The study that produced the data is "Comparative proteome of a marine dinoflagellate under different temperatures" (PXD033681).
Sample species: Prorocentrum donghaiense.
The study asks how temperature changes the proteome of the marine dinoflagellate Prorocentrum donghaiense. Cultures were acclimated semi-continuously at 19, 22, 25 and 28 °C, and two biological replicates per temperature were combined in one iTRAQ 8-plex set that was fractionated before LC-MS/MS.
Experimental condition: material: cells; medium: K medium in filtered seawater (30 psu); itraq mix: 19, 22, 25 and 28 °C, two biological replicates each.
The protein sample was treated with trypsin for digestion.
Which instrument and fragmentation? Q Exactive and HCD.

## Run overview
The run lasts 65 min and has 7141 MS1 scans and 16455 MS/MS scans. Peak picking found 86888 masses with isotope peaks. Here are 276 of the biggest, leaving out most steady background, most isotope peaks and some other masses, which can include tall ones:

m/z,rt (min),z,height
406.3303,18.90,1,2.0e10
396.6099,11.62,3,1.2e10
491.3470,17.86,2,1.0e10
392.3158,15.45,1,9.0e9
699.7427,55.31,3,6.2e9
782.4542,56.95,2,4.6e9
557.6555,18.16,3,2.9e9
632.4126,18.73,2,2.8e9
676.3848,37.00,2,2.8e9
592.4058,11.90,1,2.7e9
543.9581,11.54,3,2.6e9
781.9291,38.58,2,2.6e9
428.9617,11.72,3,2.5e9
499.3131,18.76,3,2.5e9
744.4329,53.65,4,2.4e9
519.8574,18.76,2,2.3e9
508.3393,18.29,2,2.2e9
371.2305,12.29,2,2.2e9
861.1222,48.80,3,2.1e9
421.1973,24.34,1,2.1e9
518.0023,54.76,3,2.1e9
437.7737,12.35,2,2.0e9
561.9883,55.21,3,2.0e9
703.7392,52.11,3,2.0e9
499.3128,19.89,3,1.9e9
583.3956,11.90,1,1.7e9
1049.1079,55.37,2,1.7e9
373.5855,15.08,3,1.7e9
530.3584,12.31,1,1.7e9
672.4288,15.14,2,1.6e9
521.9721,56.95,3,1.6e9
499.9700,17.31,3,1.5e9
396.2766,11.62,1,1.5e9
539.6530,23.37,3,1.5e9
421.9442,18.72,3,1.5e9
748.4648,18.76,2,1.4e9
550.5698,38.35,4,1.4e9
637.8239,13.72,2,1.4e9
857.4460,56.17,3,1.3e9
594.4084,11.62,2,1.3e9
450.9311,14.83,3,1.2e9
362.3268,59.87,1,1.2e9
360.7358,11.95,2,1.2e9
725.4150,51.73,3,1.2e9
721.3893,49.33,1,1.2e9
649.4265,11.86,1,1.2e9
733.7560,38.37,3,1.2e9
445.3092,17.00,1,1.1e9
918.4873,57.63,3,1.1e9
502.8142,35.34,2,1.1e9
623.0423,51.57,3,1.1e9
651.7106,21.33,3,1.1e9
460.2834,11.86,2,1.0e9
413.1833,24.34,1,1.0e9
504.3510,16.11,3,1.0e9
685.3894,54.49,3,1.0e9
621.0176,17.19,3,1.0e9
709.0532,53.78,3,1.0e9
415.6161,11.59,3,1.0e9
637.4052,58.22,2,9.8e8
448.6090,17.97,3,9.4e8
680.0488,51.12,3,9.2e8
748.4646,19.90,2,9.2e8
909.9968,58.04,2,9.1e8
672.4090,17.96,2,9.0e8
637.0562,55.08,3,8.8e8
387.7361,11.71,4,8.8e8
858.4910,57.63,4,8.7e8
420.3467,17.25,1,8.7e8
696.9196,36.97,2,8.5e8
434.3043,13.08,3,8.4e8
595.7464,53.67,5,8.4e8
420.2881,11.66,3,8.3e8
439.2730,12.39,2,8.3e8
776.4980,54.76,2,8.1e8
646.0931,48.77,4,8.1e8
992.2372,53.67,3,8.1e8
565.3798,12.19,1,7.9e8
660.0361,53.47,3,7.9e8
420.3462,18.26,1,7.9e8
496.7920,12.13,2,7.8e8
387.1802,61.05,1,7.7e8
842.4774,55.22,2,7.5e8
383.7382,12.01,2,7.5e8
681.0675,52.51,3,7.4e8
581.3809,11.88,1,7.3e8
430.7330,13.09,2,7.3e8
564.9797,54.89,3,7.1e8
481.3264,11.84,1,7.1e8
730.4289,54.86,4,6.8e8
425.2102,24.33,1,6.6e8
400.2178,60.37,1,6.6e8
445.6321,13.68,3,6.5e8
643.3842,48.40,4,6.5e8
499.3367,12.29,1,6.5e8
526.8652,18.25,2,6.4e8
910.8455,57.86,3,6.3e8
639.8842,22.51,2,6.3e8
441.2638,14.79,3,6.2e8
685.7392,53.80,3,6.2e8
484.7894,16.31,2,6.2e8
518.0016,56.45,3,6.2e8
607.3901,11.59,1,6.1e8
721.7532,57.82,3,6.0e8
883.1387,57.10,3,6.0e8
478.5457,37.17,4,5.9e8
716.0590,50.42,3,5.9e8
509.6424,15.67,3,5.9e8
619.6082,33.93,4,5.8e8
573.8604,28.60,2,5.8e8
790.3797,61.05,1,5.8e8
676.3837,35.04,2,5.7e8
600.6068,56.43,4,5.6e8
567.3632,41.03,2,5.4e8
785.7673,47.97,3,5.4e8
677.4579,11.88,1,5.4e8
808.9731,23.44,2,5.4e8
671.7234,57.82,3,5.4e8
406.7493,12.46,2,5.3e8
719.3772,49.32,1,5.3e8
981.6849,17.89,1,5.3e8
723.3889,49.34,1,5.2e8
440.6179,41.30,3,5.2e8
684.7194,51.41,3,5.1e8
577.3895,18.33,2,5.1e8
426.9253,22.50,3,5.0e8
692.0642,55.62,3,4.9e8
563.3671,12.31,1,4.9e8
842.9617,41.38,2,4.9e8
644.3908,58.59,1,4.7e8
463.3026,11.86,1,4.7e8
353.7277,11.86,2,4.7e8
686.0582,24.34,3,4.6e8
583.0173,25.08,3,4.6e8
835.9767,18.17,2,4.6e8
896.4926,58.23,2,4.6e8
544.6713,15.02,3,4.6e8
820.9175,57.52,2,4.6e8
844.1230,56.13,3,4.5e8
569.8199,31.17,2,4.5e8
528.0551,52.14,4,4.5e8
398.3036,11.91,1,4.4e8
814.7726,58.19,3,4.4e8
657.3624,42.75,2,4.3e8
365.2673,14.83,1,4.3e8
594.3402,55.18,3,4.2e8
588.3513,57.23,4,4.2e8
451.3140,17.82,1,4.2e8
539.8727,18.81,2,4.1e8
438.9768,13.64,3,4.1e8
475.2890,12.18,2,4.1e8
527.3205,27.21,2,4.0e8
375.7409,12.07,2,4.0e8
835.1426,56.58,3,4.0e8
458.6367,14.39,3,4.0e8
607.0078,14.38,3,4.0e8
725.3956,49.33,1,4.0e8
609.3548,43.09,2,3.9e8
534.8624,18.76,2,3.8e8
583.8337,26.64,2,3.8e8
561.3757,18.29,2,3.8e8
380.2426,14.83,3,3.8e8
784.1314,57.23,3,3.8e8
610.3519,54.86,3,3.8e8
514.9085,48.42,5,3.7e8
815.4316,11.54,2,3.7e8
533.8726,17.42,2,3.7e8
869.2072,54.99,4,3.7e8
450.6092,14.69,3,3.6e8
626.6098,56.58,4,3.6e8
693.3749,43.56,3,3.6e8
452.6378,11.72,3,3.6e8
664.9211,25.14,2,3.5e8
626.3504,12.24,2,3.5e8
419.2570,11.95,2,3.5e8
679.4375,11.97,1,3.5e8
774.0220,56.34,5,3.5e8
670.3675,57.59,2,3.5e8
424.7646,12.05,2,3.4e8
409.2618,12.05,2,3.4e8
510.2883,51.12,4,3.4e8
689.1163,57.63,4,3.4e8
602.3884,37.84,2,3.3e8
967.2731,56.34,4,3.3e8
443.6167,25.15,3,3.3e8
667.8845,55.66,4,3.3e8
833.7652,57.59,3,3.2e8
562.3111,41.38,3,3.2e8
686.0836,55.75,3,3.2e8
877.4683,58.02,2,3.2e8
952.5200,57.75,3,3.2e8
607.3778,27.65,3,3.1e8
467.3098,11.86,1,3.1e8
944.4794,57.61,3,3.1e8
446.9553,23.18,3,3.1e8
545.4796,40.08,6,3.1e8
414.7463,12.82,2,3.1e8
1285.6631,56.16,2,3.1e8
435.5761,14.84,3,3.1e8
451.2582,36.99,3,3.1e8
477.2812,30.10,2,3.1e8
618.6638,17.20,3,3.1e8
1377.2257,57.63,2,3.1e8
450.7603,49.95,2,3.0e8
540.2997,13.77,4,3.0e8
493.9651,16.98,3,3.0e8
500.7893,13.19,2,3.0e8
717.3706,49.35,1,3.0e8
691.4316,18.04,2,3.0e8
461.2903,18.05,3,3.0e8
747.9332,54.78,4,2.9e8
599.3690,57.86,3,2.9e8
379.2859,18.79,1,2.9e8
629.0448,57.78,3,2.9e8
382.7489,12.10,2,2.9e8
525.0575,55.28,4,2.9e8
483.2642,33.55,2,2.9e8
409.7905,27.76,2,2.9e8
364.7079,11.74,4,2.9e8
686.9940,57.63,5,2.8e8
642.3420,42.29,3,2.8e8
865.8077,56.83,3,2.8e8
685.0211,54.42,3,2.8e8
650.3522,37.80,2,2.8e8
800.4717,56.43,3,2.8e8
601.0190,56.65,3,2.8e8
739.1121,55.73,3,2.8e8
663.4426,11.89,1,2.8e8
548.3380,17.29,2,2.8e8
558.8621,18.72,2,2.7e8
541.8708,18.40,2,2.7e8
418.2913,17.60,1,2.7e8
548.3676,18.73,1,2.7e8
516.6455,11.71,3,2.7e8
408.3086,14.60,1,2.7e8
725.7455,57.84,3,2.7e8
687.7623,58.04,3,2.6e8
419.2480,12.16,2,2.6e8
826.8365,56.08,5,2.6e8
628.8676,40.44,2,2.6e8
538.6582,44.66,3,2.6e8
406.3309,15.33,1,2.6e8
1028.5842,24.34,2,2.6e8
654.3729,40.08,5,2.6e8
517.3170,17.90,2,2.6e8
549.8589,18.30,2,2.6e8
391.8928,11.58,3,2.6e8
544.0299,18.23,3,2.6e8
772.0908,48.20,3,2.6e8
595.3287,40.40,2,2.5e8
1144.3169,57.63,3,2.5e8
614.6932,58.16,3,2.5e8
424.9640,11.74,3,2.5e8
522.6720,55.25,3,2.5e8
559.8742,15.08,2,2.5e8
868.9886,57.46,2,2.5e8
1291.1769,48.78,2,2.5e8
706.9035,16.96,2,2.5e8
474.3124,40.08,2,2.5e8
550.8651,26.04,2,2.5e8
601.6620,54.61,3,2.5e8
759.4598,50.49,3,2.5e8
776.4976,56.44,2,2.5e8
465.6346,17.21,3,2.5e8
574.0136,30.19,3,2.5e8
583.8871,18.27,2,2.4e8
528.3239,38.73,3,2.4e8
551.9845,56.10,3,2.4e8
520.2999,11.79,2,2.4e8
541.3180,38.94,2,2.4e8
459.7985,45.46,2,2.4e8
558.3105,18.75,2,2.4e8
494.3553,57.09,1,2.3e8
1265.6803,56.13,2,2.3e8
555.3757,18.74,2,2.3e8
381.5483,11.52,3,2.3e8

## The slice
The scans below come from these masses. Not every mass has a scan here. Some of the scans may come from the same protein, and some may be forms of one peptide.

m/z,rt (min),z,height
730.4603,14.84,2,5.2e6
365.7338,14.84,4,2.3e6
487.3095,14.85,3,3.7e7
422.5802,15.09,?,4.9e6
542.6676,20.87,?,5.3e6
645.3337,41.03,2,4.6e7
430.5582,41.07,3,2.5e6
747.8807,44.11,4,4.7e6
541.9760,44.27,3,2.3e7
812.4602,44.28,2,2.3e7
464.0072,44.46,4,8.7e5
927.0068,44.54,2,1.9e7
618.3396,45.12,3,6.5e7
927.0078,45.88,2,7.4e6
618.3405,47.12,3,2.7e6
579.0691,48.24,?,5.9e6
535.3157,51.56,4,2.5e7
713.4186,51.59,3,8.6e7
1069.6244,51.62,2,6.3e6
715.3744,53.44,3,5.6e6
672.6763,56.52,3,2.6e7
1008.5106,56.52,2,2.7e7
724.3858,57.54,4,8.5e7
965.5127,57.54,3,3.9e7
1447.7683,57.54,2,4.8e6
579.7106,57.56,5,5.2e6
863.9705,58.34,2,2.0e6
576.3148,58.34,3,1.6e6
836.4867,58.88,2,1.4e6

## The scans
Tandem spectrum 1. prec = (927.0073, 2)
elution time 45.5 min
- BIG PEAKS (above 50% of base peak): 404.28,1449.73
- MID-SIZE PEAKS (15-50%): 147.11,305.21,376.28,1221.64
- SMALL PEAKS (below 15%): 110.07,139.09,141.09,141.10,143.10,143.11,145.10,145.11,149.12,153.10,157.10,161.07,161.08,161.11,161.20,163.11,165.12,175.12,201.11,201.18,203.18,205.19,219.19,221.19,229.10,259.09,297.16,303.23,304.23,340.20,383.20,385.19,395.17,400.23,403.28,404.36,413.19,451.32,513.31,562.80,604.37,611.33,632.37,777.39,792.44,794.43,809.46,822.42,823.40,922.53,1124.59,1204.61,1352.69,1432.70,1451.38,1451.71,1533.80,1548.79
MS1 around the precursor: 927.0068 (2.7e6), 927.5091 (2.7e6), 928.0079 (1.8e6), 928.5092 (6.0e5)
Proposed peptide: (itraq8)-VPMPPAM(ox)PQALPAGR
Match confidence: very high, 99%
Source protein: CSD domain-containing protein (PCOR1329_LOCUS25688, A0ABN9S1I9, Prorocentrum cordatum)
What each peak is:
y1+ 175.12
internal PM-CO 201.11
internal PM 229.10
internal PQA 297.16
a1+ 376.28
y4-NH3+ 383.20
y4+ 400.23
b1+ 404.28
internal PPAM(ox) 413.19
y5+ 513.31
y11++ 562.80
a3+ 604.37
y12++ 611.33
b3+ 632.37
y8-NH3+ 792.44
y8+ 809.46
y11+ 1124.59
y12-NH3+ 1204.61
y12+ 1221.64
y13+ 1352.69
y14-NH3+ 1432.70
y14+ 1449.73
b12-NH3+ 1533.80

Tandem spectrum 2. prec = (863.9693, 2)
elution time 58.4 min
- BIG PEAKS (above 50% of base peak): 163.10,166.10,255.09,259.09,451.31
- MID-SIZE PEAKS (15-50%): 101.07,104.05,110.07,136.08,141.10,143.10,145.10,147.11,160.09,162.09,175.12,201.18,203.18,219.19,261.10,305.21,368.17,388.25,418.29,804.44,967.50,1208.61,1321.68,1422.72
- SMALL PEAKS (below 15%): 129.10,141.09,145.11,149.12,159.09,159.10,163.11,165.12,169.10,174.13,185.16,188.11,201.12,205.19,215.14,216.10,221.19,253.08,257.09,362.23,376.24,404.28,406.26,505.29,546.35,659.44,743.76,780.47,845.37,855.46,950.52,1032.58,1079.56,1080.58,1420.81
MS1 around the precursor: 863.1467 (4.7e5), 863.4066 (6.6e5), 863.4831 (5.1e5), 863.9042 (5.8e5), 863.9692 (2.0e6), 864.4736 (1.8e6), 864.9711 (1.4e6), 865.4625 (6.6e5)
Proposed peptide: (itraq8)-TIEEALAMLFER
Match confidence: high, 90%
Source protein: Splicing factor YJU2 (PCOR1329_LOCUS83793, A0ABN9Y9K3, Prorocentrum cordatum)
What each peak is:
M immonium 104.05
y1+ 175.12
b1+ 406.26
precursor-NH3++ 855.46
y8+ 950.52
b7+ 1032.58
y9+ 1079.56
y10+ 1208.61
y11+ 1321.68

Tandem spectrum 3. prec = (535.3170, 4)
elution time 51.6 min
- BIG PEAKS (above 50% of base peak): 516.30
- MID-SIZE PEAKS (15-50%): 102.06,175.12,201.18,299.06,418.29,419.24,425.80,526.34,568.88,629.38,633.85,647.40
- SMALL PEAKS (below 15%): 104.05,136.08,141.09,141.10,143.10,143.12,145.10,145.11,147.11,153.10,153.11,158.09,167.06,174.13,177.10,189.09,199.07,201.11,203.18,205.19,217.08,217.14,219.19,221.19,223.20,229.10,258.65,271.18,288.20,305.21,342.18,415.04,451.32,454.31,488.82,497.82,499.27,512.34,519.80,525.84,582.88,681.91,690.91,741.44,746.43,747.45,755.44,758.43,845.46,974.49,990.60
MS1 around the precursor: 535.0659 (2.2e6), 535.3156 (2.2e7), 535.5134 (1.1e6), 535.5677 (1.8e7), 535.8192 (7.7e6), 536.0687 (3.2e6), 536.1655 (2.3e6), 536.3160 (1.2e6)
Proposed peptide: (itraq8)-LK(itraq8)GSGLESELPMLR
Match confidence: very high, 99%
Source protein: F-ATPase gamma subunit (PCOR1329_LOCUS25921, A0ABN9S2D6, Prorocentrum cordatum)
What each peak is:
E immonium 102.06
M immonium 104.05
y1-NH3+ 158.09
y1+ 175.12
internal ES-CO 189.09
internal ES-H2O 199.07
internal PM-CO 201.11
internal ES 217.08
internal PM 229.10
y4++ 258.65
y2-NH3+ 271.18
y2+ 288.20
cleaved tag 305.21
internal LPM 342.18
b1+ 418.29
y3+ 419.24
b2++ 425.80
b3++ 454.31
b4-H2O++ 488.82
b4++ 497.82
y4-NH3+ 499.27
y4+ 516.30
b5++ 526.34
b6++ 582.88
y5+ 629.38
b7++ 647.40
b8-H2O++ 681.91
b8++ 690.91
b9-H2O++ 746.43
b9++ 755.44
y6+ 758.43
y7+ 845.46
y8+ 974.49

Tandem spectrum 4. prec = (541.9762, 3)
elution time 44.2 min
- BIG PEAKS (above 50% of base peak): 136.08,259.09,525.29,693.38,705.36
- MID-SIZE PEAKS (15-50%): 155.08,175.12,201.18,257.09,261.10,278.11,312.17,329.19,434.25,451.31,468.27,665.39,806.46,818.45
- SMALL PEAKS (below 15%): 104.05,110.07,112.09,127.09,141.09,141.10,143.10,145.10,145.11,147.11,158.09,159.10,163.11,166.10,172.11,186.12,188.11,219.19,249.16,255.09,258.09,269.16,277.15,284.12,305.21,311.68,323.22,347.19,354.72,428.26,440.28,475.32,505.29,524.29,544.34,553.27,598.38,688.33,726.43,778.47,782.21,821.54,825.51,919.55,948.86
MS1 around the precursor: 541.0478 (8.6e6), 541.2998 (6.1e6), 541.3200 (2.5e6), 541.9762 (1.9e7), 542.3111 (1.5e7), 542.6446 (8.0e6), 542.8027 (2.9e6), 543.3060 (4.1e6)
Proposed peptide: (itraq8)-YGPAIIYNVPGR
Match confidence: very high, 99%
Source protein: 4-hydroxy-tetrahydrodipicolinate synthase (PCOR1329_LOCUS44840, A0ABN9U3T9, Prorocentrum cordatum)
What each peak is:
R-NH3 immonium 112.09
internal GP-CO 127.09
Y immonium 136.08
internal GP 155.08
y1-NH3+ 158.09
y1+ 175.12
internal IY-CO 249.16
internal IY 277.15
internal YN 278.11
cleaved tag 305.21
y3-NH3+ 312.17
y3+ 329.19
y4+ 428.26
a1+ 440.28
b1+ 468.27
b2+ 525.29
a4+ 665.39
y6-NH3+ 688.33
b4+ 693.38
y6+ 705.36
a5+ 778.47
b5+ 806.46
y7+ 818.45
b6+ 919.55

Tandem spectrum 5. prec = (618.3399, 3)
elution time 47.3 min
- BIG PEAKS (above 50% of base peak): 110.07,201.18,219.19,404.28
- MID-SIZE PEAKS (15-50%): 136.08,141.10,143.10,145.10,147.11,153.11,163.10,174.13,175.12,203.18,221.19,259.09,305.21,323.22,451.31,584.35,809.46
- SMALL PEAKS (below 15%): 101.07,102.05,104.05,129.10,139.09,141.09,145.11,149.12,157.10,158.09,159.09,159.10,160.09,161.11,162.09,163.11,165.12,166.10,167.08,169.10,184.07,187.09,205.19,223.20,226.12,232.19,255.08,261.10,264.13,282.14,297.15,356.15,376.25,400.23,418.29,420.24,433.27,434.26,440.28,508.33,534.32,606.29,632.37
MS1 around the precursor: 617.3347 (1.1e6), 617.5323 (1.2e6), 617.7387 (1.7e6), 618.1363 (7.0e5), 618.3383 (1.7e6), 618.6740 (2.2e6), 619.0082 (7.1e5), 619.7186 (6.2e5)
Same neutral mass as scan 1, at another charge, but 2 min later. Shared peaks include that scan's b1+, b3+, y1+, y4+ and y8+.
Proposed peptide: (itraq8)-VPMPPAM(ox)PQALPAGR
Match confidence: high, 85%
Other candidates: something else (very low, 15%)
Source protein: CSD domain-containing protein (PCOR1329_LOCUS25688, A0ABN9S1I9, Prorocentrum cordatum)
What each peak is:
Q immonium 101.07
M immonium 104.05
y1-NH3+ 158.09
y1+ 175.12
cleaved tag 305.21
y4+ 400.23
b1+ 404.28
y6+ 584.35
b3+ 632.37
y8+ 809.46

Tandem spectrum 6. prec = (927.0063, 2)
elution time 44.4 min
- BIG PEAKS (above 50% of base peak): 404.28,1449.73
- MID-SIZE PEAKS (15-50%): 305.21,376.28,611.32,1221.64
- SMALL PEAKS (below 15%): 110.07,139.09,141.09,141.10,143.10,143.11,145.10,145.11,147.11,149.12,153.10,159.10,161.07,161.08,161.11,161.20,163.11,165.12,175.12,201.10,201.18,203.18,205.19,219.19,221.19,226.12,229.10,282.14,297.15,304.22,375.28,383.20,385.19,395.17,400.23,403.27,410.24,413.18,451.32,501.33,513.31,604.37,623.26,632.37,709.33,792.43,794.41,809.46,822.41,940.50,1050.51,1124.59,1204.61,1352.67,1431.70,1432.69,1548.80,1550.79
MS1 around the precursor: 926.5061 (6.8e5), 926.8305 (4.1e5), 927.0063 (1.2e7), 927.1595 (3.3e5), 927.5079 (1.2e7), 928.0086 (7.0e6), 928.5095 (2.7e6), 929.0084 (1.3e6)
Same neutral mass as scan 5, in a different charge state, but 3 min earlier. The peaks in common include scan 5's b1+, b3+, y1+, y4+ and y8+.
Proposed peptide: (itraq8)-VPMPPAM(ox)PQALPAGR
Match confidence: high, 95%
Source protein: CSD domain-containing protein (PCOR1329_LOCUS25688, A0ABN9S1I9, Prorocentrum cordatum)
What each peak is:
y1+ 175.12
internal PM-CO 201.10
internal PQ 226.12
internal PM 229.10
internal PQA 297.15
a1+ 376.28
y4-NH3+ 383.20
y4+ 400.23
b1+ 404.28
internal PQAL 410.24
internal PPAM(ox) 413.18
b2+ 501.33
y5+ 513.31
a3+ 604.37
y12++ 611.32
b3+ 632.37
y8-NH3+ 792.43
y8+ 809.46
y11+ 1124.59
y12-NH3+ 1204.61
y12+ 1221.64
y13+ 1352.67
y14-NH3+ 1432.69
y14+ 1449.73

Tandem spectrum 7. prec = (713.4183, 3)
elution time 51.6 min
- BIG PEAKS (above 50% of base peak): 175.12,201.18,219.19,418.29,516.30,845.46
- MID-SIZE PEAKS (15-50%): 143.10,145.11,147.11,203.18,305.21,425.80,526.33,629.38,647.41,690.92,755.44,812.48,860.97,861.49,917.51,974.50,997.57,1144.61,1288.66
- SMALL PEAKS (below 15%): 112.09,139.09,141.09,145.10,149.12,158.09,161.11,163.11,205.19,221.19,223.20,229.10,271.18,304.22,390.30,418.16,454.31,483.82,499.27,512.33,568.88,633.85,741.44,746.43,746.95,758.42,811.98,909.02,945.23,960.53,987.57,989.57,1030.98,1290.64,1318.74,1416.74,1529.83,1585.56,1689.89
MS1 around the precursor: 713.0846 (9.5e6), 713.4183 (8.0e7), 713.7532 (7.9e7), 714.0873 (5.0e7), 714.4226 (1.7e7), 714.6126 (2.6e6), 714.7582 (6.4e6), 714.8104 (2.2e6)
The same neutral mass as scan 3, at another charge and at about the same time. The peaks in common include that scan's b8++, b9++, y1+, y4+, y5+, y6+, y7+ and y8+.
Proposed peptide: (itraq8)-LK(itraq8)GSGLESELPMLR
Match confidence: very high, 99%
Source protein: F-ATPase gamma subunit (PCOR1329_LOCUS25921, A0ABN9S2D6, Prorocentrum cordatum)
What each peak is:
R-NH3 immonium 112.09
y1-NH3+ 158.09
y1+ 175.12
internal PM 229.10
y2-NH3+ 271.18
cleaved tag 305.21
a1+ 390.30
b1+ 418.29
b2++ 425.80
b3++ 454.31
y4-NH3+ 499.27
y4+ 516.30
b5++ 526.33
y5+ 629.38
b7++ 647.41
b8++ 690.92
b9-H2O++ 746.43
b9++ 755.44
y6+ 758.42
b10++ 811.98
b10++ iso1 812.48
y7+ 845.46
y13++ 860.97
b12-NH3++ 917.51
y8+ 974.50
y10+ 1144.61
y12+ 1288.66

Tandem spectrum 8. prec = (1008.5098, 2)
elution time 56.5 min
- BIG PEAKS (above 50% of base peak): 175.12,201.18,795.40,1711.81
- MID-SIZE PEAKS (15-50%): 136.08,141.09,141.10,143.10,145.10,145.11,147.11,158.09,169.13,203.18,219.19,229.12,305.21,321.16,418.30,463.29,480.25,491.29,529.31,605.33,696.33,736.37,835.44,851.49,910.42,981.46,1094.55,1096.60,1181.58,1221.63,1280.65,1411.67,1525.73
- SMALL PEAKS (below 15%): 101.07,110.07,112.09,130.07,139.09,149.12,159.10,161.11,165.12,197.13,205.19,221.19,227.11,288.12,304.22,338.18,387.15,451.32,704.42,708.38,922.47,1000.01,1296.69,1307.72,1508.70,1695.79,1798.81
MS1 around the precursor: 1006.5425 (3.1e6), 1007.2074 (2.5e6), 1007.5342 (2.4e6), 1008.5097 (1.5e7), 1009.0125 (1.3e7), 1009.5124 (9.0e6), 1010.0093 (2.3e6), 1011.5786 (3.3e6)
Proposed peptide: (itraq8)-WNMVSLADVSEAAYR
Match confidence: very high, 99%
Source protein: Uncharacterized protein (PCOR1329_LOCUS12126, A0ABN9QI21, Prorocentrum cordatum)
What each peak is:
R-NH3 immonium 112.09
Y immonium 136.08
y1-NH3+ 158.09
y1+ 175.12
internal SEA 288.12
y2-NH3+ 321.16
y2+ 338.18
a1+ 463.29
y4+ 480.25
b1+ 491.29
b2+ 605.33
y6+ 696.33
a3+ 708.38
b3+ 736.37
y7+ 795.40
b4+ 835.44
y8+ 910.42
b5+ 922.47
y9+ 981.46
precursor-NH3++ 1000.01
y10+ 1094.55
y11+ 1181.58
b8+ 1221.63
y12+ 1280.65
y13+ 1411.67
y14-NH3+ 1508.70
y14+ 1525.73

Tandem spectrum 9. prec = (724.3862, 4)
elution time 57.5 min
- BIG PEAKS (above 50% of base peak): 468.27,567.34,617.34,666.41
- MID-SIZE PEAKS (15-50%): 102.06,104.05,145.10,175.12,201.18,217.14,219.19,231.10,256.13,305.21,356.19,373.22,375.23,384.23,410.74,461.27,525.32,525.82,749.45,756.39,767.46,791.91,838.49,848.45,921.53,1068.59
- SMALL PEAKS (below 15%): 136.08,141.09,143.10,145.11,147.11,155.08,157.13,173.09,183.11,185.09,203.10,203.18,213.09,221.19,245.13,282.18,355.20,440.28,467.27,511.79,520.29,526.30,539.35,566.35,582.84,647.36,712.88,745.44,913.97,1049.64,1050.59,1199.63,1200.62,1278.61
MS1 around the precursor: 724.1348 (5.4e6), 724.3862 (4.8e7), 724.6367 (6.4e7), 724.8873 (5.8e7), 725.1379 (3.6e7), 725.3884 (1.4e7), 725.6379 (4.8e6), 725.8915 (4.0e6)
Proposed peptide: (itraq8)-YVVTATEMLASMEDK(itraq8)PFPTR
Match confidence: very high, 99%
Source protein: Pyruvate kinase (PCOR1329_LOCUS84705, A0ABN9YED9, Prorocentrum cordatum)
What each peak is:
E immonium 102.06
M immonium 104.05
Y immonium 136.08
internal TA-CO 145.10
internal TA-H2O 155.08
internal TA 173.09
y1+ 175.12
internal TE-CO 203.10
internal TE-H2O 213.09
internal ML-CO 217.14
internal TE 231.10
internal ML 245.13
cleaved tag 305.21
y3-NH3+ 356.19
y3+ 373.22
a1+ 440.28
b1+ 468.27
y4+ 520.29
y6++ 525.32
a2+ 539.35
b2+ 567.34
y7++ 582.84
y5+ 617.34
y8++ 647.36
b3+ 666.41
y9++ 712.88
b4-H2O+ 749.45
y10++ 756.39
b4+ 767.46
y11++ 791.91
b5+ 838.49
y12++ 848.45
y13++ 913.97
b6-H2O+ 921.53
y6+ 1049.64
b7-H2O+ 1050.59
b7+ 1068.59
b8+ 1199.63

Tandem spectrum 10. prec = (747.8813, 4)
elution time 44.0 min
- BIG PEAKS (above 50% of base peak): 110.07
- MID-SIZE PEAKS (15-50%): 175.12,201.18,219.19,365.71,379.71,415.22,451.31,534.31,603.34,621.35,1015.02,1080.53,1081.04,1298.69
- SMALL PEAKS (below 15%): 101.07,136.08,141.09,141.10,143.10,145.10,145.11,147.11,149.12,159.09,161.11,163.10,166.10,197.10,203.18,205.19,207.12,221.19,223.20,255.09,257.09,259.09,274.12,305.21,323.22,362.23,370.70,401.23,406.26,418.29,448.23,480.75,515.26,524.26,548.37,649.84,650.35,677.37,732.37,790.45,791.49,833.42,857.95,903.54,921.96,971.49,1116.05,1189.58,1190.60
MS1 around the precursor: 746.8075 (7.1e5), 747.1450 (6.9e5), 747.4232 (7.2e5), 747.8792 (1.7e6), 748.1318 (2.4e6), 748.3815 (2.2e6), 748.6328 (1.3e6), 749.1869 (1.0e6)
Proposed peptide: (itraq8)-TQSHAMSVEQMRPPTAVTNAVSWR
Match confidence: very high, 99%
Source protein: MHD domain-containing protein (PCOR1329_LOCUS22289, A0ABN9RQT0, Prorocentrum cordatum)
What each peak is:
Q immonium 101.07
H immonium 110.07
W immonium 159.09
y1+ 175.12
internal SW 274.12
b4-H2O++ 370.70
b4++ 379.71
b1+ 406.26
b5++ 415.22
y3+ 448.23
b6++ 480.75
b7-H2O++ 515.26
b7++ 524.26
b2+ 534.31
b3-H2O+ 603.34
b3+ 621.35
y12++ 649.84
y12++ iso1 650.35
y6+ 732.37
y7+ 833.42
y16++ 921.96
y17++ 971.49
y18++ 1015.02
y19++ 1080.53
y19++ iso1 1081.04
y20++ 1116.05
y12+ 1298.69

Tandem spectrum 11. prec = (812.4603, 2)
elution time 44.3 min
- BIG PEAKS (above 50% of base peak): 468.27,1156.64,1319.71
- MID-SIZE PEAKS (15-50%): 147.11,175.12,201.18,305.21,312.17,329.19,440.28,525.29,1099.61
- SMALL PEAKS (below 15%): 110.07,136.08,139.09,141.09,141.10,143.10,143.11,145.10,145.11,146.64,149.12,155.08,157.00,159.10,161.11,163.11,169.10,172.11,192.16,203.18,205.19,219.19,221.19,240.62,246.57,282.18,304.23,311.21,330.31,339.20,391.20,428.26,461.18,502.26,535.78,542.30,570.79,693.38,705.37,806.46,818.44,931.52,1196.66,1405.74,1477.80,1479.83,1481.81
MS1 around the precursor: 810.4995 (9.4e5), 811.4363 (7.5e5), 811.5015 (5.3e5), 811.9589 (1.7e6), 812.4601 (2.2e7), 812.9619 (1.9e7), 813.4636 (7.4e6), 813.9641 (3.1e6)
The same neutral mass as scan 4, at another charge and at about the same time. The peaks in common include that scan's b2+, b4+, b5+, y1+, y3+, y4+, y6+ and y7+.
Proposed peptide: (itraq8)-YGPAIIYNVPGR
Match confidence: very high, 99%
Source protein: 4-hydroxy-tetrahydrodipicolinate synthase (PCOR1329_LOCUS44840, A0ABN9U3T9, Prorocentrum cordatum)
What each peak is:
Y immonium 136.08
internal PA-CO 141.10
internal GP 155.08
internal PA 169.10
y1+ 175.12
internal PAI 282.18
y3-NH3+ 312.17
y3+ 329.19
y4+ 428.26
a1+ 440.28
b1+ 468.27
b2+ 525.29
y5+ 542.30
b4+ 693.38
y6+ 705.37
b5+ 806.46
y7+ 818.44
y8+ 931.52
y10+ 1099.61
y11+ 1156.64
b8+ 1196.66

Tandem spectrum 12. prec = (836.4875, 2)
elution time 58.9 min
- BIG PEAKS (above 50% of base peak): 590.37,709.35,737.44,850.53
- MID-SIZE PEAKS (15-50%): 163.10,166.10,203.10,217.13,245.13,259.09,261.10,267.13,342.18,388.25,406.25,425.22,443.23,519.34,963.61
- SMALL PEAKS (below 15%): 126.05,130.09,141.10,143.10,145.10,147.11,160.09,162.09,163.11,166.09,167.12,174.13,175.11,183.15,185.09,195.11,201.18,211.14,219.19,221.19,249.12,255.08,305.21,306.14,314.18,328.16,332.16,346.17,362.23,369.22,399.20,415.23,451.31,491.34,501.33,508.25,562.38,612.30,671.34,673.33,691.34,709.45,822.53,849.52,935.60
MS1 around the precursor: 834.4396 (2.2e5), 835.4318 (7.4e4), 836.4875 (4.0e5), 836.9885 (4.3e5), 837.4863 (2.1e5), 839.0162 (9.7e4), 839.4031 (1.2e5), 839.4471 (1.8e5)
Proposed peptide: (itraq8)-TLAFLLPPFTTF
Match confidence: very high, 99%
Source protein: RNA helicase (PCOR1329_LOCUS25899, A0ABN9S3Y9, Prorocentrum cordatum)
What each peak is:
y1+ 166.09
internal PP-CO 167.12
internal TT-CO 175.11
internal LP-CO 183.15
internal TT-H2O 185.09
internal PP 195.11
internal TT 203.10
internal LP 211.14
internal PF-CO 217.13
internal PF 245.13
y2-H2O+ 249.12
y2+ 267.13
cleaved tag 305.21
internal PFT-H2O 328.16
internal PPF 342.18
internal PFT 346.17
b1+ 406.25
internal PPFT 443.23
a2+ 491.34
b2-H2O+ 501.33
b2+ 519.34
a3+ 562.38
b3+ 590.37
y5+ 612.30
y6-H2O+ 691.34
y6+ 709.35
a4+ 709.45
b4+ 737.44
a5+ 822.53
b5+ 850.53
b6+ 963.61

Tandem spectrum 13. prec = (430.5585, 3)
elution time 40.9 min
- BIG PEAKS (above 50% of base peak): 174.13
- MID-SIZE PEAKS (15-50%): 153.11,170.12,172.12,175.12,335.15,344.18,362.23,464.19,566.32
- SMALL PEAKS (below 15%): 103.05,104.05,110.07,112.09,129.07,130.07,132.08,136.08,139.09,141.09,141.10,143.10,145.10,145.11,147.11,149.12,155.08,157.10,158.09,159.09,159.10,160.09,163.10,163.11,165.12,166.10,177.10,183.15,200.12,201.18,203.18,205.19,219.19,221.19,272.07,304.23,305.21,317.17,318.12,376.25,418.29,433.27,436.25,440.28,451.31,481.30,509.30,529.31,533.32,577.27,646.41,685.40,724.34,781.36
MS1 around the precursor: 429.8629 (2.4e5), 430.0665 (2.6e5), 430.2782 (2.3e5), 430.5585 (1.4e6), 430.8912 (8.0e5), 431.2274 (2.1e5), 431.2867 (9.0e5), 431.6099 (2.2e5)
Proposed peptide: (itraq8)-GFGFIEC(cam)R
Match confidence: very high, 99%
Source protein: CSD domain-containing protein (PCOR1329_LOCUS25688, A0ABN9S1I9, Prorocentrum cordatum)
What each peak is:
R-NH3 immonium 112.09
y1-NH3+ 158.09
y1+ 175.12
y2-NH3+ 318.12
y2+ 335.15
b1+ 362.23
y3+ 464.19
a2+ 481.30
b2+ 509.30
b3+ 566.32
y4+ 577.27
y5+ 724.34
y6+ 781.36

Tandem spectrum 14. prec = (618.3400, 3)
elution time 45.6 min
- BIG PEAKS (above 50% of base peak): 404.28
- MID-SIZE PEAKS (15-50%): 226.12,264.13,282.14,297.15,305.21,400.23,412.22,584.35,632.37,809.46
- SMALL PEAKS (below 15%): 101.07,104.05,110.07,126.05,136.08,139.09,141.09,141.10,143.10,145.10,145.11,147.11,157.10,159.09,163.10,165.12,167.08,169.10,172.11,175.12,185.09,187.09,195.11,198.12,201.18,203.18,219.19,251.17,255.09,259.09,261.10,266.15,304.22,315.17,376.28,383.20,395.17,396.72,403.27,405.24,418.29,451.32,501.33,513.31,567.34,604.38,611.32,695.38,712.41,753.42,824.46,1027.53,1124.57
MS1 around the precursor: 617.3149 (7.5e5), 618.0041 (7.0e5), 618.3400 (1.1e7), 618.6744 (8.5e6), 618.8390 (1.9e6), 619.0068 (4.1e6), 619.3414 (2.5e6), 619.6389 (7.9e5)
The same neutral mass as scan 6, in a different charge state. The peaks in common include scan 6's b2+, b3+, y1+, y4+, y5+, y8+, y11+ and y12++.
Proposed peptide: (itraq8)-VPMPPAM(ox)PQALPAGR
Match confidence: very high, 99%
Source protein: CSD domain-containing protein (PCOR1329_LOCUS25688, A0ABN9S1I9, Prorocentrum cordatum)
What each peak is:
Q immonium 101.07
M immonium 104.05
internal PA-CO 141.10
internal PA 169.10
y1+ 175.12
internal PP 195.11
internal PQ-CO 198.12
internal PQ 226.12
internal PPA 266.15
internal PQA 297.15
cleaved tag 305.21
a1+ 376.28
y4-NH3+ 383.20
y8-NH3++ 396.72
y4+ 400.23
b1+ 404.28
y8++ 405.24
b2+ 501.33
y5+ 513.31
y6+ 584.35
a3+ 604.38
y12++ 611.32
b3+ 632.37
y7-NH3+ 695.38
y7+ 712.41
y8+ 809.46
y10+ 1027.53
y11+ 1124.57

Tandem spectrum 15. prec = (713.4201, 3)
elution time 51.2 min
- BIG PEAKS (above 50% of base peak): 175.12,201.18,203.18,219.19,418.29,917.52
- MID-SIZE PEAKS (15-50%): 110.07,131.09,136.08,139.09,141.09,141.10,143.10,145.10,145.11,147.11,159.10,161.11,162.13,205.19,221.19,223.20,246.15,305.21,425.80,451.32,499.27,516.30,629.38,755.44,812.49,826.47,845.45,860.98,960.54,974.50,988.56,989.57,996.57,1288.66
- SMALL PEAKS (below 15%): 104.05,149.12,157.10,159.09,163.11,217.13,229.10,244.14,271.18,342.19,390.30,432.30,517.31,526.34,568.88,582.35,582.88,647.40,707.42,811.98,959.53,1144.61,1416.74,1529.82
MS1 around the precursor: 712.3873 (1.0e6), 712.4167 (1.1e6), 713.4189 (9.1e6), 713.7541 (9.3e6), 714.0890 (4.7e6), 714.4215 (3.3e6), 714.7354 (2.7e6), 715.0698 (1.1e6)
The same neutral mass as scan 3, at another charge and at about the same time. Recurring here: scan 3's b6++, b7++, b9++, y1+, y4+, y5+, y7+ and y8+.
Proposed peptide: (itraq8)-LK(itraq8)GSGLESELPMLR
Match confidence: very high, 99%
Source protein: F-ATPase gamma subunit (PCOR1329_LOCUS25921, A0ABN9S2D6, Prorocentrum cordatum)
What each peak is:
M immonium 104.05
y1+ 175.12
y2-NH3+ 271.18
internal LPM 342.19
a1+ 390.30
b1+ 418.29
b2++ 425.80
y4-NH3+ 499.27
y4+ 516.30
b5++ 526.34
b6++ 582.88
y5+ 629.38
b7++ 647.40
precursor-H2O+++ 707.42
b9++ 755.44
b10++ 811.98
y7+ 845.45
y13++ 860.98
b12-NH3++ 917.52
y8+ 974.50
y10+ 1144.61
y12+ 1288.66

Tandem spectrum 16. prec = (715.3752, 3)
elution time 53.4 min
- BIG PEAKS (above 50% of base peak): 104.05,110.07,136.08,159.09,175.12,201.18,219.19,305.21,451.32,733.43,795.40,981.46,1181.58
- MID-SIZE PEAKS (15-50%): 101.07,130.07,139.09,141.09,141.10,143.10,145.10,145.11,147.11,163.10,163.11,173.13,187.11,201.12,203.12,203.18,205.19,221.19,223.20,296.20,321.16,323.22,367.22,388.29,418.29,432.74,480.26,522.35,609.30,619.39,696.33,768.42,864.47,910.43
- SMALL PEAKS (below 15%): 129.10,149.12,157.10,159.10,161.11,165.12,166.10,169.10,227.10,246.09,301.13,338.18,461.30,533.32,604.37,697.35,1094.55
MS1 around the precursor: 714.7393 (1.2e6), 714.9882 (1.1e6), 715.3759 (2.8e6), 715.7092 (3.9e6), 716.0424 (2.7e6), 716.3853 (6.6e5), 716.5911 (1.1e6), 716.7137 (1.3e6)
Compared with scan 8, this peptide measures about 128.10 Da heavier. The peaks in common include that scan's y2+, y4+, y6+, y7+, y8+, y9+, y10+ and y11+. Shifted by that mass: that scan's b1+ to 619.39 (b2+ here), b2+ to 733.43 (b3+ here), b3+ to 864.47 (b4+ here).
Proposed peptide: K(itraq8)WNMVSLADVSEAAYR
Match confidence: moderate, 70%
Other candidates: (itraq8)-KWNMVSLADVSEAAYR (very low, 25%)
Too few site-determining ions to place the modification firmly.
Source protein: Uncharacterized protein (PCOR1329_LOCUS12126, A0ABN9QI21, Prorocentrum cordatum)
What each peak is for the leading candidate:
M immonium 104.05
Y immonium 136.08
W immonium 159.09
internal VS-H2O 169.10
internal SL-CO 173.13
y1+ 175.12
internal VS 187.11
internal SL 201.12
internal NM 246.09
internal WN 301.13
y2-NH3+ 321.16
y2+ 338.18
b3++ 367.22
b4++ 432.74
y4+ 480.26
y5+ 609.30
b2+ 619.39
y6+ 696.33
y13-H2O++ 697.35
b3+ 733.43
b11++ 768.42
y7+ 795.40
b4+ 864.47
y8+ 910.43
y9+ 981.46
y10+ 1094.55
y11+ 1181.58

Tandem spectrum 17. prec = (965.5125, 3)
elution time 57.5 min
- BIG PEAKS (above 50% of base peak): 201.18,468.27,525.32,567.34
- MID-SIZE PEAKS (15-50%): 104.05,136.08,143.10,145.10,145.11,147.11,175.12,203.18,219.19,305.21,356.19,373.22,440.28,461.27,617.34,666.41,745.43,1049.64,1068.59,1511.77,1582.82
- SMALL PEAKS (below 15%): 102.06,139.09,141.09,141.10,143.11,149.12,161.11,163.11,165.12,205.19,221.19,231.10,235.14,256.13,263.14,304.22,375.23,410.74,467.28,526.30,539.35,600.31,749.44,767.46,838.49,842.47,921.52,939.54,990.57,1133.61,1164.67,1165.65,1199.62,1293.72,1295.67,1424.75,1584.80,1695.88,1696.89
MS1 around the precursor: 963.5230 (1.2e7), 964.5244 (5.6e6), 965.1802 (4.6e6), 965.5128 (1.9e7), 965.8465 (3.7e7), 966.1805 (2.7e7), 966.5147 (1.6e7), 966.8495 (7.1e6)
The same neutral mass as scan 9, at another charge and at about the same time. Recurring here: that scan's b5+, b7+, b8+, y1+, y3+, y5+, y6+ and y6++.
Proposed peptide: (itraq8)-YVVTATEMLASMEDK(itraq8)PFPTR
Match confidence: very high, 99%
Source protein: Pyruvate kinase (PCOR1329_LOCUS84705, A0ABN9YED9, Prorocentrum cordatum)
What each peak is:
E immonium 102.06
M immonium 104.05
Y immonium 136.08
y1+ 175.12
internal TE 231.10
cleaved tag 305.21
y3-NH3+ 356.19
y3+ 373.22
a1+ 440.28
b1+ 468.27
y6++ 525.32
a2+ 539.35
b2+ 567.34
y5-NH3+ 600.31
y5+ 617.34
b3+ 666.41
b4-H2O+ 749.44
b4+ 767.46
b5+ 838.49
b6-H2O+ 921.52
b6+ 939.54
y6+ 1049.64
b7+ 1068.59
y7+ 1164.67
b8+ 1199.62
y8+ 1293.72
y9+ 1424.75
y10+ 1511.77
y11+ 1582.82
y12+ 1695.88
y12+ iso1 1696.89

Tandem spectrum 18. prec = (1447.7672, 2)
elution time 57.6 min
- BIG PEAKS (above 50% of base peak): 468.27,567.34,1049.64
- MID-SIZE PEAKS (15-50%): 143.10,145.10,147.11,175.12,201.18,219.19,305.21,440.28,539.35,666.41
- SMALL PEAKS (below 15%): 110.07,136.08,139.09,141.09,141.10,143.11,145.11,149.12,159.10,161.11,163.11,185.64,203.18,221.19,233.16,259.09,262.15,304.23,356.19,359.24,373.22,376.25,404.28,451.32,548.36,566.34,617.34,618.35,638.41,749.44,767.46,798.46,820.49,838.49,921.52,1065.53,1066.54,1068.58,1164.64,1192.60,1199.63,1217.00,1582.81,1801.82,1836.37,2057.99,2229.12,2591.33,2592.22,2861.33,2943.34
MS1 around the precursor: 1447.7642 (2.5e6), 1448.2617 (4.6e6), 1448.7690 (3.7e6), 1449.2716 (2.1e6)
The same neutral mass as scan 9, at another charge and at about the same time. The peaks in common include scan 9's b4+, b5+, b7+, b8+, y1+, y3+, y5+ and y6+.
Proposed peptide: (itraq8)-YVVTATEMLASMEDK(itraq8)PFPTR
Match confidence: very high, 99%
Source protein: Pyruvate kinase (PCOR1329_LOCUS84705, A0ABN9YED9, Prorocentrum cordatum)
What each peak is:
Y immonium 136.08
y1+ 175.12
y3-NH3+ 356.19
y3+ 373.22
a1+ 440.28
b1+ 468.27
a2+ 539.35
b2+ 567.34
y5+ 617.34
a3+ 638.41
b3+ 666.41
b4-H2O+ 749.44
b4+ 767.46
b5-H2O+ 820.49
b5+ 838.49
y6+ 1049.64
b7+ 1068.58
b8+ 1199.63
y11+ 1582.81
y17+ 2229.12

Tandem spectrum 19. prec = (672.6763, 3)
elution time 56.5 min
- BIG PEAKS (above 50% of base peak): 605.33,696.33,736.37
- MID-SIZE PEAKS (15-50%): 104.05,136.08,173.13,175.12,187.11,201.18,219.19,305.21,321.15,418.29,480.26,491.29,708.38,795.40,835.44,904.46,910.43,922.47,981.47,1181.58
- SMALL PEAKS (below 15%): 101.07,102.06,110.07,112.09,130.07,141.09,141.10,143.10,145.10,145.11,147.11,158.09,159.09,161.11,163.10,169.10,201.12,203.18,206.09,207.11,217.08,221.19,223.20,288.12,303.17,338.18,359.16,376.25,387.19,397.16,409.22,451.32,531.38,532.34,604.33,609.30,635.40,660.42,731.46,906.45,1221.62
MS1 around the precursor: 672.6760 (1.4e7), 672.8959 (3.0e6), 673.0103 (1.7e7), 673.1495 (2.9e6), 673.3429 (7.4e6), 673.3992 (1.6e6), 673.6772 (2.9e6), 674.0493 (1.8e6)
The same neutral mass as scan 8, at another charge and at about the same time. Shared peaks include that scan's y1+, y2+, y4+, y6+, y7+, y8+, y9+ and y11+.
Proposed peptide: (itraq8)-WNMVSLADVSEAAYR
Match confidence: very high, 99%
Source protein: Uncharacterized protein (PCOR1329_LOCUS12126, A0ABN9QI21, Prorocentrum cordatum)
What each peak is:
E immonium 102.06
M immonium 104.05
R-NH3 immonium 112.09
Y immonium 136.08
y1-NH3+ 158.09
W immonium 159.09
internal VS-H2O 169.10
internal SL-CO 173.13
y1+ 175.12
internal VS 187.11
internal SL 201.12
internal SE 217.08
internal SEA 288.12
cleaved tag 305.21
y2-NH3+ 321.15
y2+ 338.18
internal SEAA 359.16
internal SLAD 387.19
y3+ 409.22
y4+ 480.26
b1+ 491.29
b2+ 605.33
y5+ 609.30
y6+ 696.33
a3+ 708.38
b3+ 736.37
y7+ 795.40
b4+ 835.44
b5-H2O+ 904.46
y8+ 910.43
b5+ 922.47
y9+ 981.47
y11+ 1181.58
b8+ 1221.62

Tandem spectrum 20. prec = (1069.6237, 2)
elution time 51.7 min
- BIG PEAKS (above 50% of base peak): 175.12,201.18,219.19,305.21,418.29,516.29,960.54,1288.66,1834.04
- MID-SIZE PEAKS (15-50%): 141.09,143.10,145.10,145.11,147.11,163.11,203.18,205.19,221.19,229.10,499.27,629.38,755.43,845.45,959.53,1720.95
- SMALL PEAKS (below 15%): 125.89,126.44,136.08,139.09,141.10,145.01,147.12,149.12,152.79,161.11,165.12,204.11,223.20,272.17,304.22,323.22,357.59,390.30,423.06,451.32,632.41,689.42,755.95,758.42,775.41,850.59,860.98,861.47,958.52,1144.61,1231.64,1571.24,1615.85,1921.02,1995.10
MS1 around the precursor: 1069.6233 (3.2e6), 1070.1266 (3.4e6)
The same neutral mass as scan 7, in a different charge state and at about the same time. The peaks in common include that scan's y1+, y4+, y5+, y6+, y7+, y10+, y12+ and y13++.
Proposed peptide: (itraq8)-LK(itraq8)GSGLESELPMLR
Match confidence: very high, 99%
Source protein: F-ATPase gamma subunit (PCOR1329_LOCUS25921, A0ABN9S2D6, Prorocentrum cordatum)
What each peak is:
y1+ 175.12
internal PM 229.10
a1+ 390.30
b1+ 418.29
y4-NH3+ 499.27
y4+ 516.29
y5+ 629.38
b9++ 755.43
y6+ 758.42
y7+ 845.45
b2+ 850.59
y13++ 860.98
y10+ 1144.61
y11+ 1231.64
y12+ 1288.66
y13+ 1720.95
b12-NH3+ 1834.04

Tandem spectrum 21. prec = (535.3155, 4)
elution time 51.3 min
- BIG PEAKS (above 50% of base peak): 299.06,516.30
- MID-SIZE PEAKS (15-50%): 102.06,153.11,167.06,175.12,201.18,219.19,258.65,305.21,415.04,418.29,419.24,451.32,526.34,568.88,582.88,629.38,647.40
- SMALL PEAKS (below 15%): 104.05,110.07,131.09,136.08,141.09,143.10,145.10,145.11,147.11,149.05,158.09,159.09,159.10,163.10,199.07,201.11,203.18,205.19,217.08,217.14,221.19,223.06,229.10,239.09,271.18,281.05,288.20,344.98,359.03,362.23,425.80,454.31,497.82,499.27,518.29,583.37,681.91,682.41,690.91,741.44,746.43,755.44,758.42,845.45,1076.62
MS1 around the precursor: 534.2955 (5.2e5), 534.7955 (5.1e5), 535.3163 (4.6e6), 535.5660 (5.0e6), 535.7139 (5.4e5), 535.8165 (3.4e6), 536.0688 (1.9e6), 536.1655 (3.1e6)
The same neutral mass as scan 20, at another charge and at about the same time. The peaks in common include scan 20's b1+, b9++, y1+, y4+, y5+, y6+ and y7+.
Proposed peptide: (itraq8)-LK(itraq8)GSGLESELPMLR
Match confidence: very high, 99%
Source protein: F-ATPase gamma subunit (PCOR1329_LOCUS25921, A0ABN9S2D6, Prorocentrum cordatum)
What each peak is:
E immonium 102.06
M immonium 104.05
y1-NH3+ 158.09
y1+ 175.12
internal ES-H2O 199.07
internal PM-CO 201.11
internal ES 217.08
internal PM 229.10
y4++ 258.65
y2-NH3+ 271.18
y2+ 288.20
cleaved tag 305.21
b1+ 418.29
y3+ 419.24
b2++ 425.80
b3++ 454.31
b4++ 497.82
y4-NH3+ 499.27
y4+ 516.30
b5++ 526.34
b6++ 582.88
y5+ 629.38
b7++ 647.40
b8-H2O++ 681.91
b8-NH3++ 682.41
b8++ 690.91
b9-H2O++ 746.43
b9++ 755.44
y6+ 758.42
y7+ 845.45

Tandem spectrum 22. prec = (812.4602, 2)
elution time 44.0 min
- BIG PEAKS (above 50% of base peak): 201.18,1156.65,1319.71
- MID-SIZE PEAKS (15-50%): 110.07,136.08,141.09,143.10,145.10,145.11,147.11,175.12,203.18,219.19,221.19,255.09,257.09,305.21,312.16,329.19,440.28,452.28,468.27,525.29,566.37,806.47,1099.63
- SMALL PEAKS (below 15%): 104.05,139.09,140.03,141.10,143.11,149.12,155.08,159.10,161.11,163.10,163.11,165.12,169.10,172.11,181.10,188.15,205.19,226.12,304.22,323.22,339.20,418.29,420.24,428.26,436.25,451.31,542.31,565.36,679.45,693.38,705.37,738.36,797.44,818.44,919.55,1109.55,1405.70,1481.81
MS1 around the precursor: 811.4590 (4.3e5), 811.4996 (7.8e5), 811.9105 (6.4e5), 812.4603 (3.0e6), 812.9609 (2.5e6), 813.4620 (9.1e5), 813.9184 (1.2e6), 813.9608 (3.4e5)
The same precursor as scan 11 and at about the same time. The peaks in common include scan 11's y1+, y3+, y4+, y5+, y6+, y7+, y10+ and y11+.
Proposed peptide: (itraq8)-YGPAIIYNVPGR
Match confidence: very high, 99%
Source protein: 4-hydroxy-tetrahydrodipicolinate synthase (PCOR1329_LOCUS44840, A0ABN9U3T9, Prorocentrum cordatum)
What each peak is:
Y immonium 136.08
y1+ 175.12
internal GPA 226.12
y3-NH3+ 312.16
y3+ 329.19
internal GPAI 339.20
y4+ 428.26
a1+ 440.28
b1+ 468.27
b2+ 525.29
y5+ 542.31
b4+ 693.38
y6+ 705.37
b5+ 806.47
y7+ 818.44
b6+ 919.55
y10+ 1099.63
y11+ 1156.65

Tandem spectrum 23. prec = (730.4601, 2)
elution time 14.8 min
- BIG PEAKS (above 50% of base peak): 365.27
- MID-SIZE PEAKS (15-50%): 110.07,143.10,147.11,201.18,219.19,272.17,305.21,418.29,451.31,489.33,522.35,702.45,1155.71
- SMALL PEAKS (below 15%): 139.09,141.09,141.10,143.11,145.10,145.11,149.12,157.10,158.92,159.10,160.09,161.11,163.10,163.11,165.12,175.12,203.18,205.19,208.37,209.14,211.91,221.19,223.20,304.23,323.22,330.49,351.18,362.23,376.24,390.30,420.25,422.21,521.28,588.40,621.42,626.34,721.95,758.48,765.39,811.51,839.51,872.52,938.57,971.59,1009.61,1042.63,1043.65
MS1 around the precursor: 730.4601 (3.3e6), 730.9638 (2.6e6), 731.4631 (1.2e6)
Proposed peptide: (itraq8)-IAVNHVAK(itraq8)
Match confidence: very high, 99%
Source protein: EIF3F/CSN6-like C-terminal domain-containing protein (PCOR1329_LOCUS3097, A0ABN9PIA1, Prorocentrum cordatum)
What each peak is:
H immonium 110.07
cleaved tag 305.21
internal VNH 351.18
a1+ 390.30
b1+ 418.29
b5++ 420.25
internal AVNH 422.21
y1+ 451.31
b2+ 489.33
y2+ 522.35
b3+ 588.40
y3+ 621.42
b4+ 702.45
precursor-NH3++ 721.95
y4+ 758.48
a5+ 811.51
b5+ 839.51
y5+ 872.52
b6+ 938.57
y6+ 971.59
b7+ 1009.61
y7+ 1042.63

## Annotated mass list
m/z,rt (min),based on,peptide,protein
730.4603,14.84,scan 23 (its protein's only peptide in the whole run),(itraq8)-IAVNHVAK(itraq8),EIF3F/CSN6-like C-terminal domain-containing protein (A0ABN9PIA1) (rests on one peptide)
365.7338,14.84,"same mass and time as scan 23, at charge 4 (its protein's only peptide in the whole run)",(itraq8)-IAVNHVAK(itraq8),EIF3F/CSN6-like C-terminal domain-containing protein (A0ABN9PIA1) (rests on one peptide)
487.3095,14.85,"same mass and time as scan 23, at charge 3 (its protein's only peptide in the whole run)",(itraq8)-IAVNHVAK(itraq8),EIF3F/CSN6-like C-terminal domain-containing protein (A0ABN9PIA1) (rests on one peptide)
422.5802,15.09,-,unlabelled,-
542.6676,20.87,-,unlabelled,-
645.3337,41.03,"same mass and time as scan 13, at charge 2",(itraq8)-GFGFIEC(cam)R,CSD domain-containing protein (A0ABN9S1I9)
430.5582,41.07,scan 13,(itraq8)-GFGFIEC(cam)R,CSD domain-containing protein (A0ABN9S1I9)
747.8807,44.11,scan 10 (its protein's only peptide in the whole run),(itraq8)-TQSHAMSVEQMRPPTAVTNAVSWR,MHD domain-containing protein (A0ABN9RQT0) (rests on one peptide)
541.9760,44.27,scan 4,(itraq8)-YGPAIIYNVPGR,4-hydroxy-tetrahydrodipicolinate synthase (A0ABN9U3T9)
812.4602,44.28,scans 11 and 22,(itraq8)-YGPAIIYNVPGR,4-hydroxy-tetrahydrodipicolinate synthase (A0ABN9U3T9)
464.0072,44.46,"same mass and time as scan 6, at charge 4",(itraq8)-VPMPPAM(ox)PQALPAGR,CSD domain-containing protein (A0ABN9S1I9)
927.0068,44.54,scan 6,(itraq8)-VPMPPAM(ox)PQALPAGR,CSD domain-containing protein (A0ABN9S1I9)
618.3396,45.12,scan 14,(itraq8)-VPMPPAM(ox)PQALPAGR,CSD domain-containing protein (A0ABN9S1I9)
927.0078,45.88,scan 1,(itraq8)-VPMPPAM(ox)PQALPAGR,CSD domain-containing protein (A0ABN9S1I9)
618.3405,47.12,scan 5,(itraq8)-VPMPPAM(ox)PQALPAGR,CSD domain-containing protein (A0ABN9S1I9)
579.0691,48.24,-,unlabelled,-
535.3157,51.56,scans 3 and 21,(itraq8)-LK(itraq8)GSGLESELPMLR,F-ATPase gamma subunit (A0ABN9S2D6)
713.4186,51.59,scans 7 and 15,(itraq8)-LK(itraq8)GSGLESELPMLR,F-ATPase gamma subunit (A0ABN9S2D6)
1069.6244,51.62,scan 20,(itraq8)-LK(itraq8)GSGLESELPMLR,F-ATPase gamma subunit (A0ABN9S2D6)
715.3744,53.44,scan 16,K(itraq8)WNMVSLADVSEAAYR (site uncertain),Uncharacterized protein (A0ABN9QI21)
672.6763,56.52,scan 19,(itraq8)-WNMVSLADVSEAAYR,Uncharacterized protein (A0ABN9QI21)
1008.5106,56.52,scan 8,(itraq8)-WNMVSLADVSEAAYR,Uncharacterized protein (A0ABN9QI21)
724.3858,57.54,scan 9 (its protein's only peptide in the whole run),(itraq8)-YVVTATEMLASMEDK(itraq8)PFPTR,Pyruvate kinase (A0ABN9YED9) (rests on one peptide)
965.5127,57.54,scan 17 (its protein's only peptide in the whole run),(itraq8)-YVVTATEMLASMEDK(itraq8)PFPTR,Pyruvate kinase (A0ABN9YED9) (rests on one peptide)
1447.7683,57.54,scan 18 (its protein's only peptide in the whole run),(itraq8)-YVVTATEMLASMEDK(itraq8)PFPTR,Pyruvate kinase (A0ABN9YED9) (rests on one peptide)
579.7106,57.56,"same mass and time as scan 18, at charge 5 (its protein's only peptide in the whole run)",(itraq8)-YVVTATEMLASMEDK(itraq8)PFPTR,Pyruvate kinase (A0ABN9YED9) (rests on one peptide)
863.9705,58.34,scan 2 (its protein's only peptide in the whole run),(itraq8)-TIEEALAMLFER,Splicing factor YJU2 (A0ABN9Y9K3) (rests on one peptide)
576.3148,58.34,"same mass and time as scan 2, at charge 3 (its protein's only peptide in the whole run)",(itraq8)-TIEEALAMLFER,Splicing factor YJU2 (A0ABN9Y9K3) (rests on one peptide)
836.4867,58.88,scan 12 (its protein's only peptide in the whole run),(itraq8)-TLAFLLPPFTTF,RNA helicase (A0ABN9S3Y9) (rests on one peptide)

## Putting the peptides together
- Scans 1, 5, 6, 13 and 14: 2 peptides of CSD domain-containing protein (PCOR1329_LOCUS25688, A0ABN9S1I9, Prorocentrum cordatum). These scans cover residues 85-99 and 112-119 of its 250 residues.
- Scans 8, 16 and 19: 2 peptides of Uncharacterized protein (PCOR1329_LOCUS12126, A0ABN9QI21, Prorocentrum cordatum). These scans cover residues 19-34 of its 322 residues.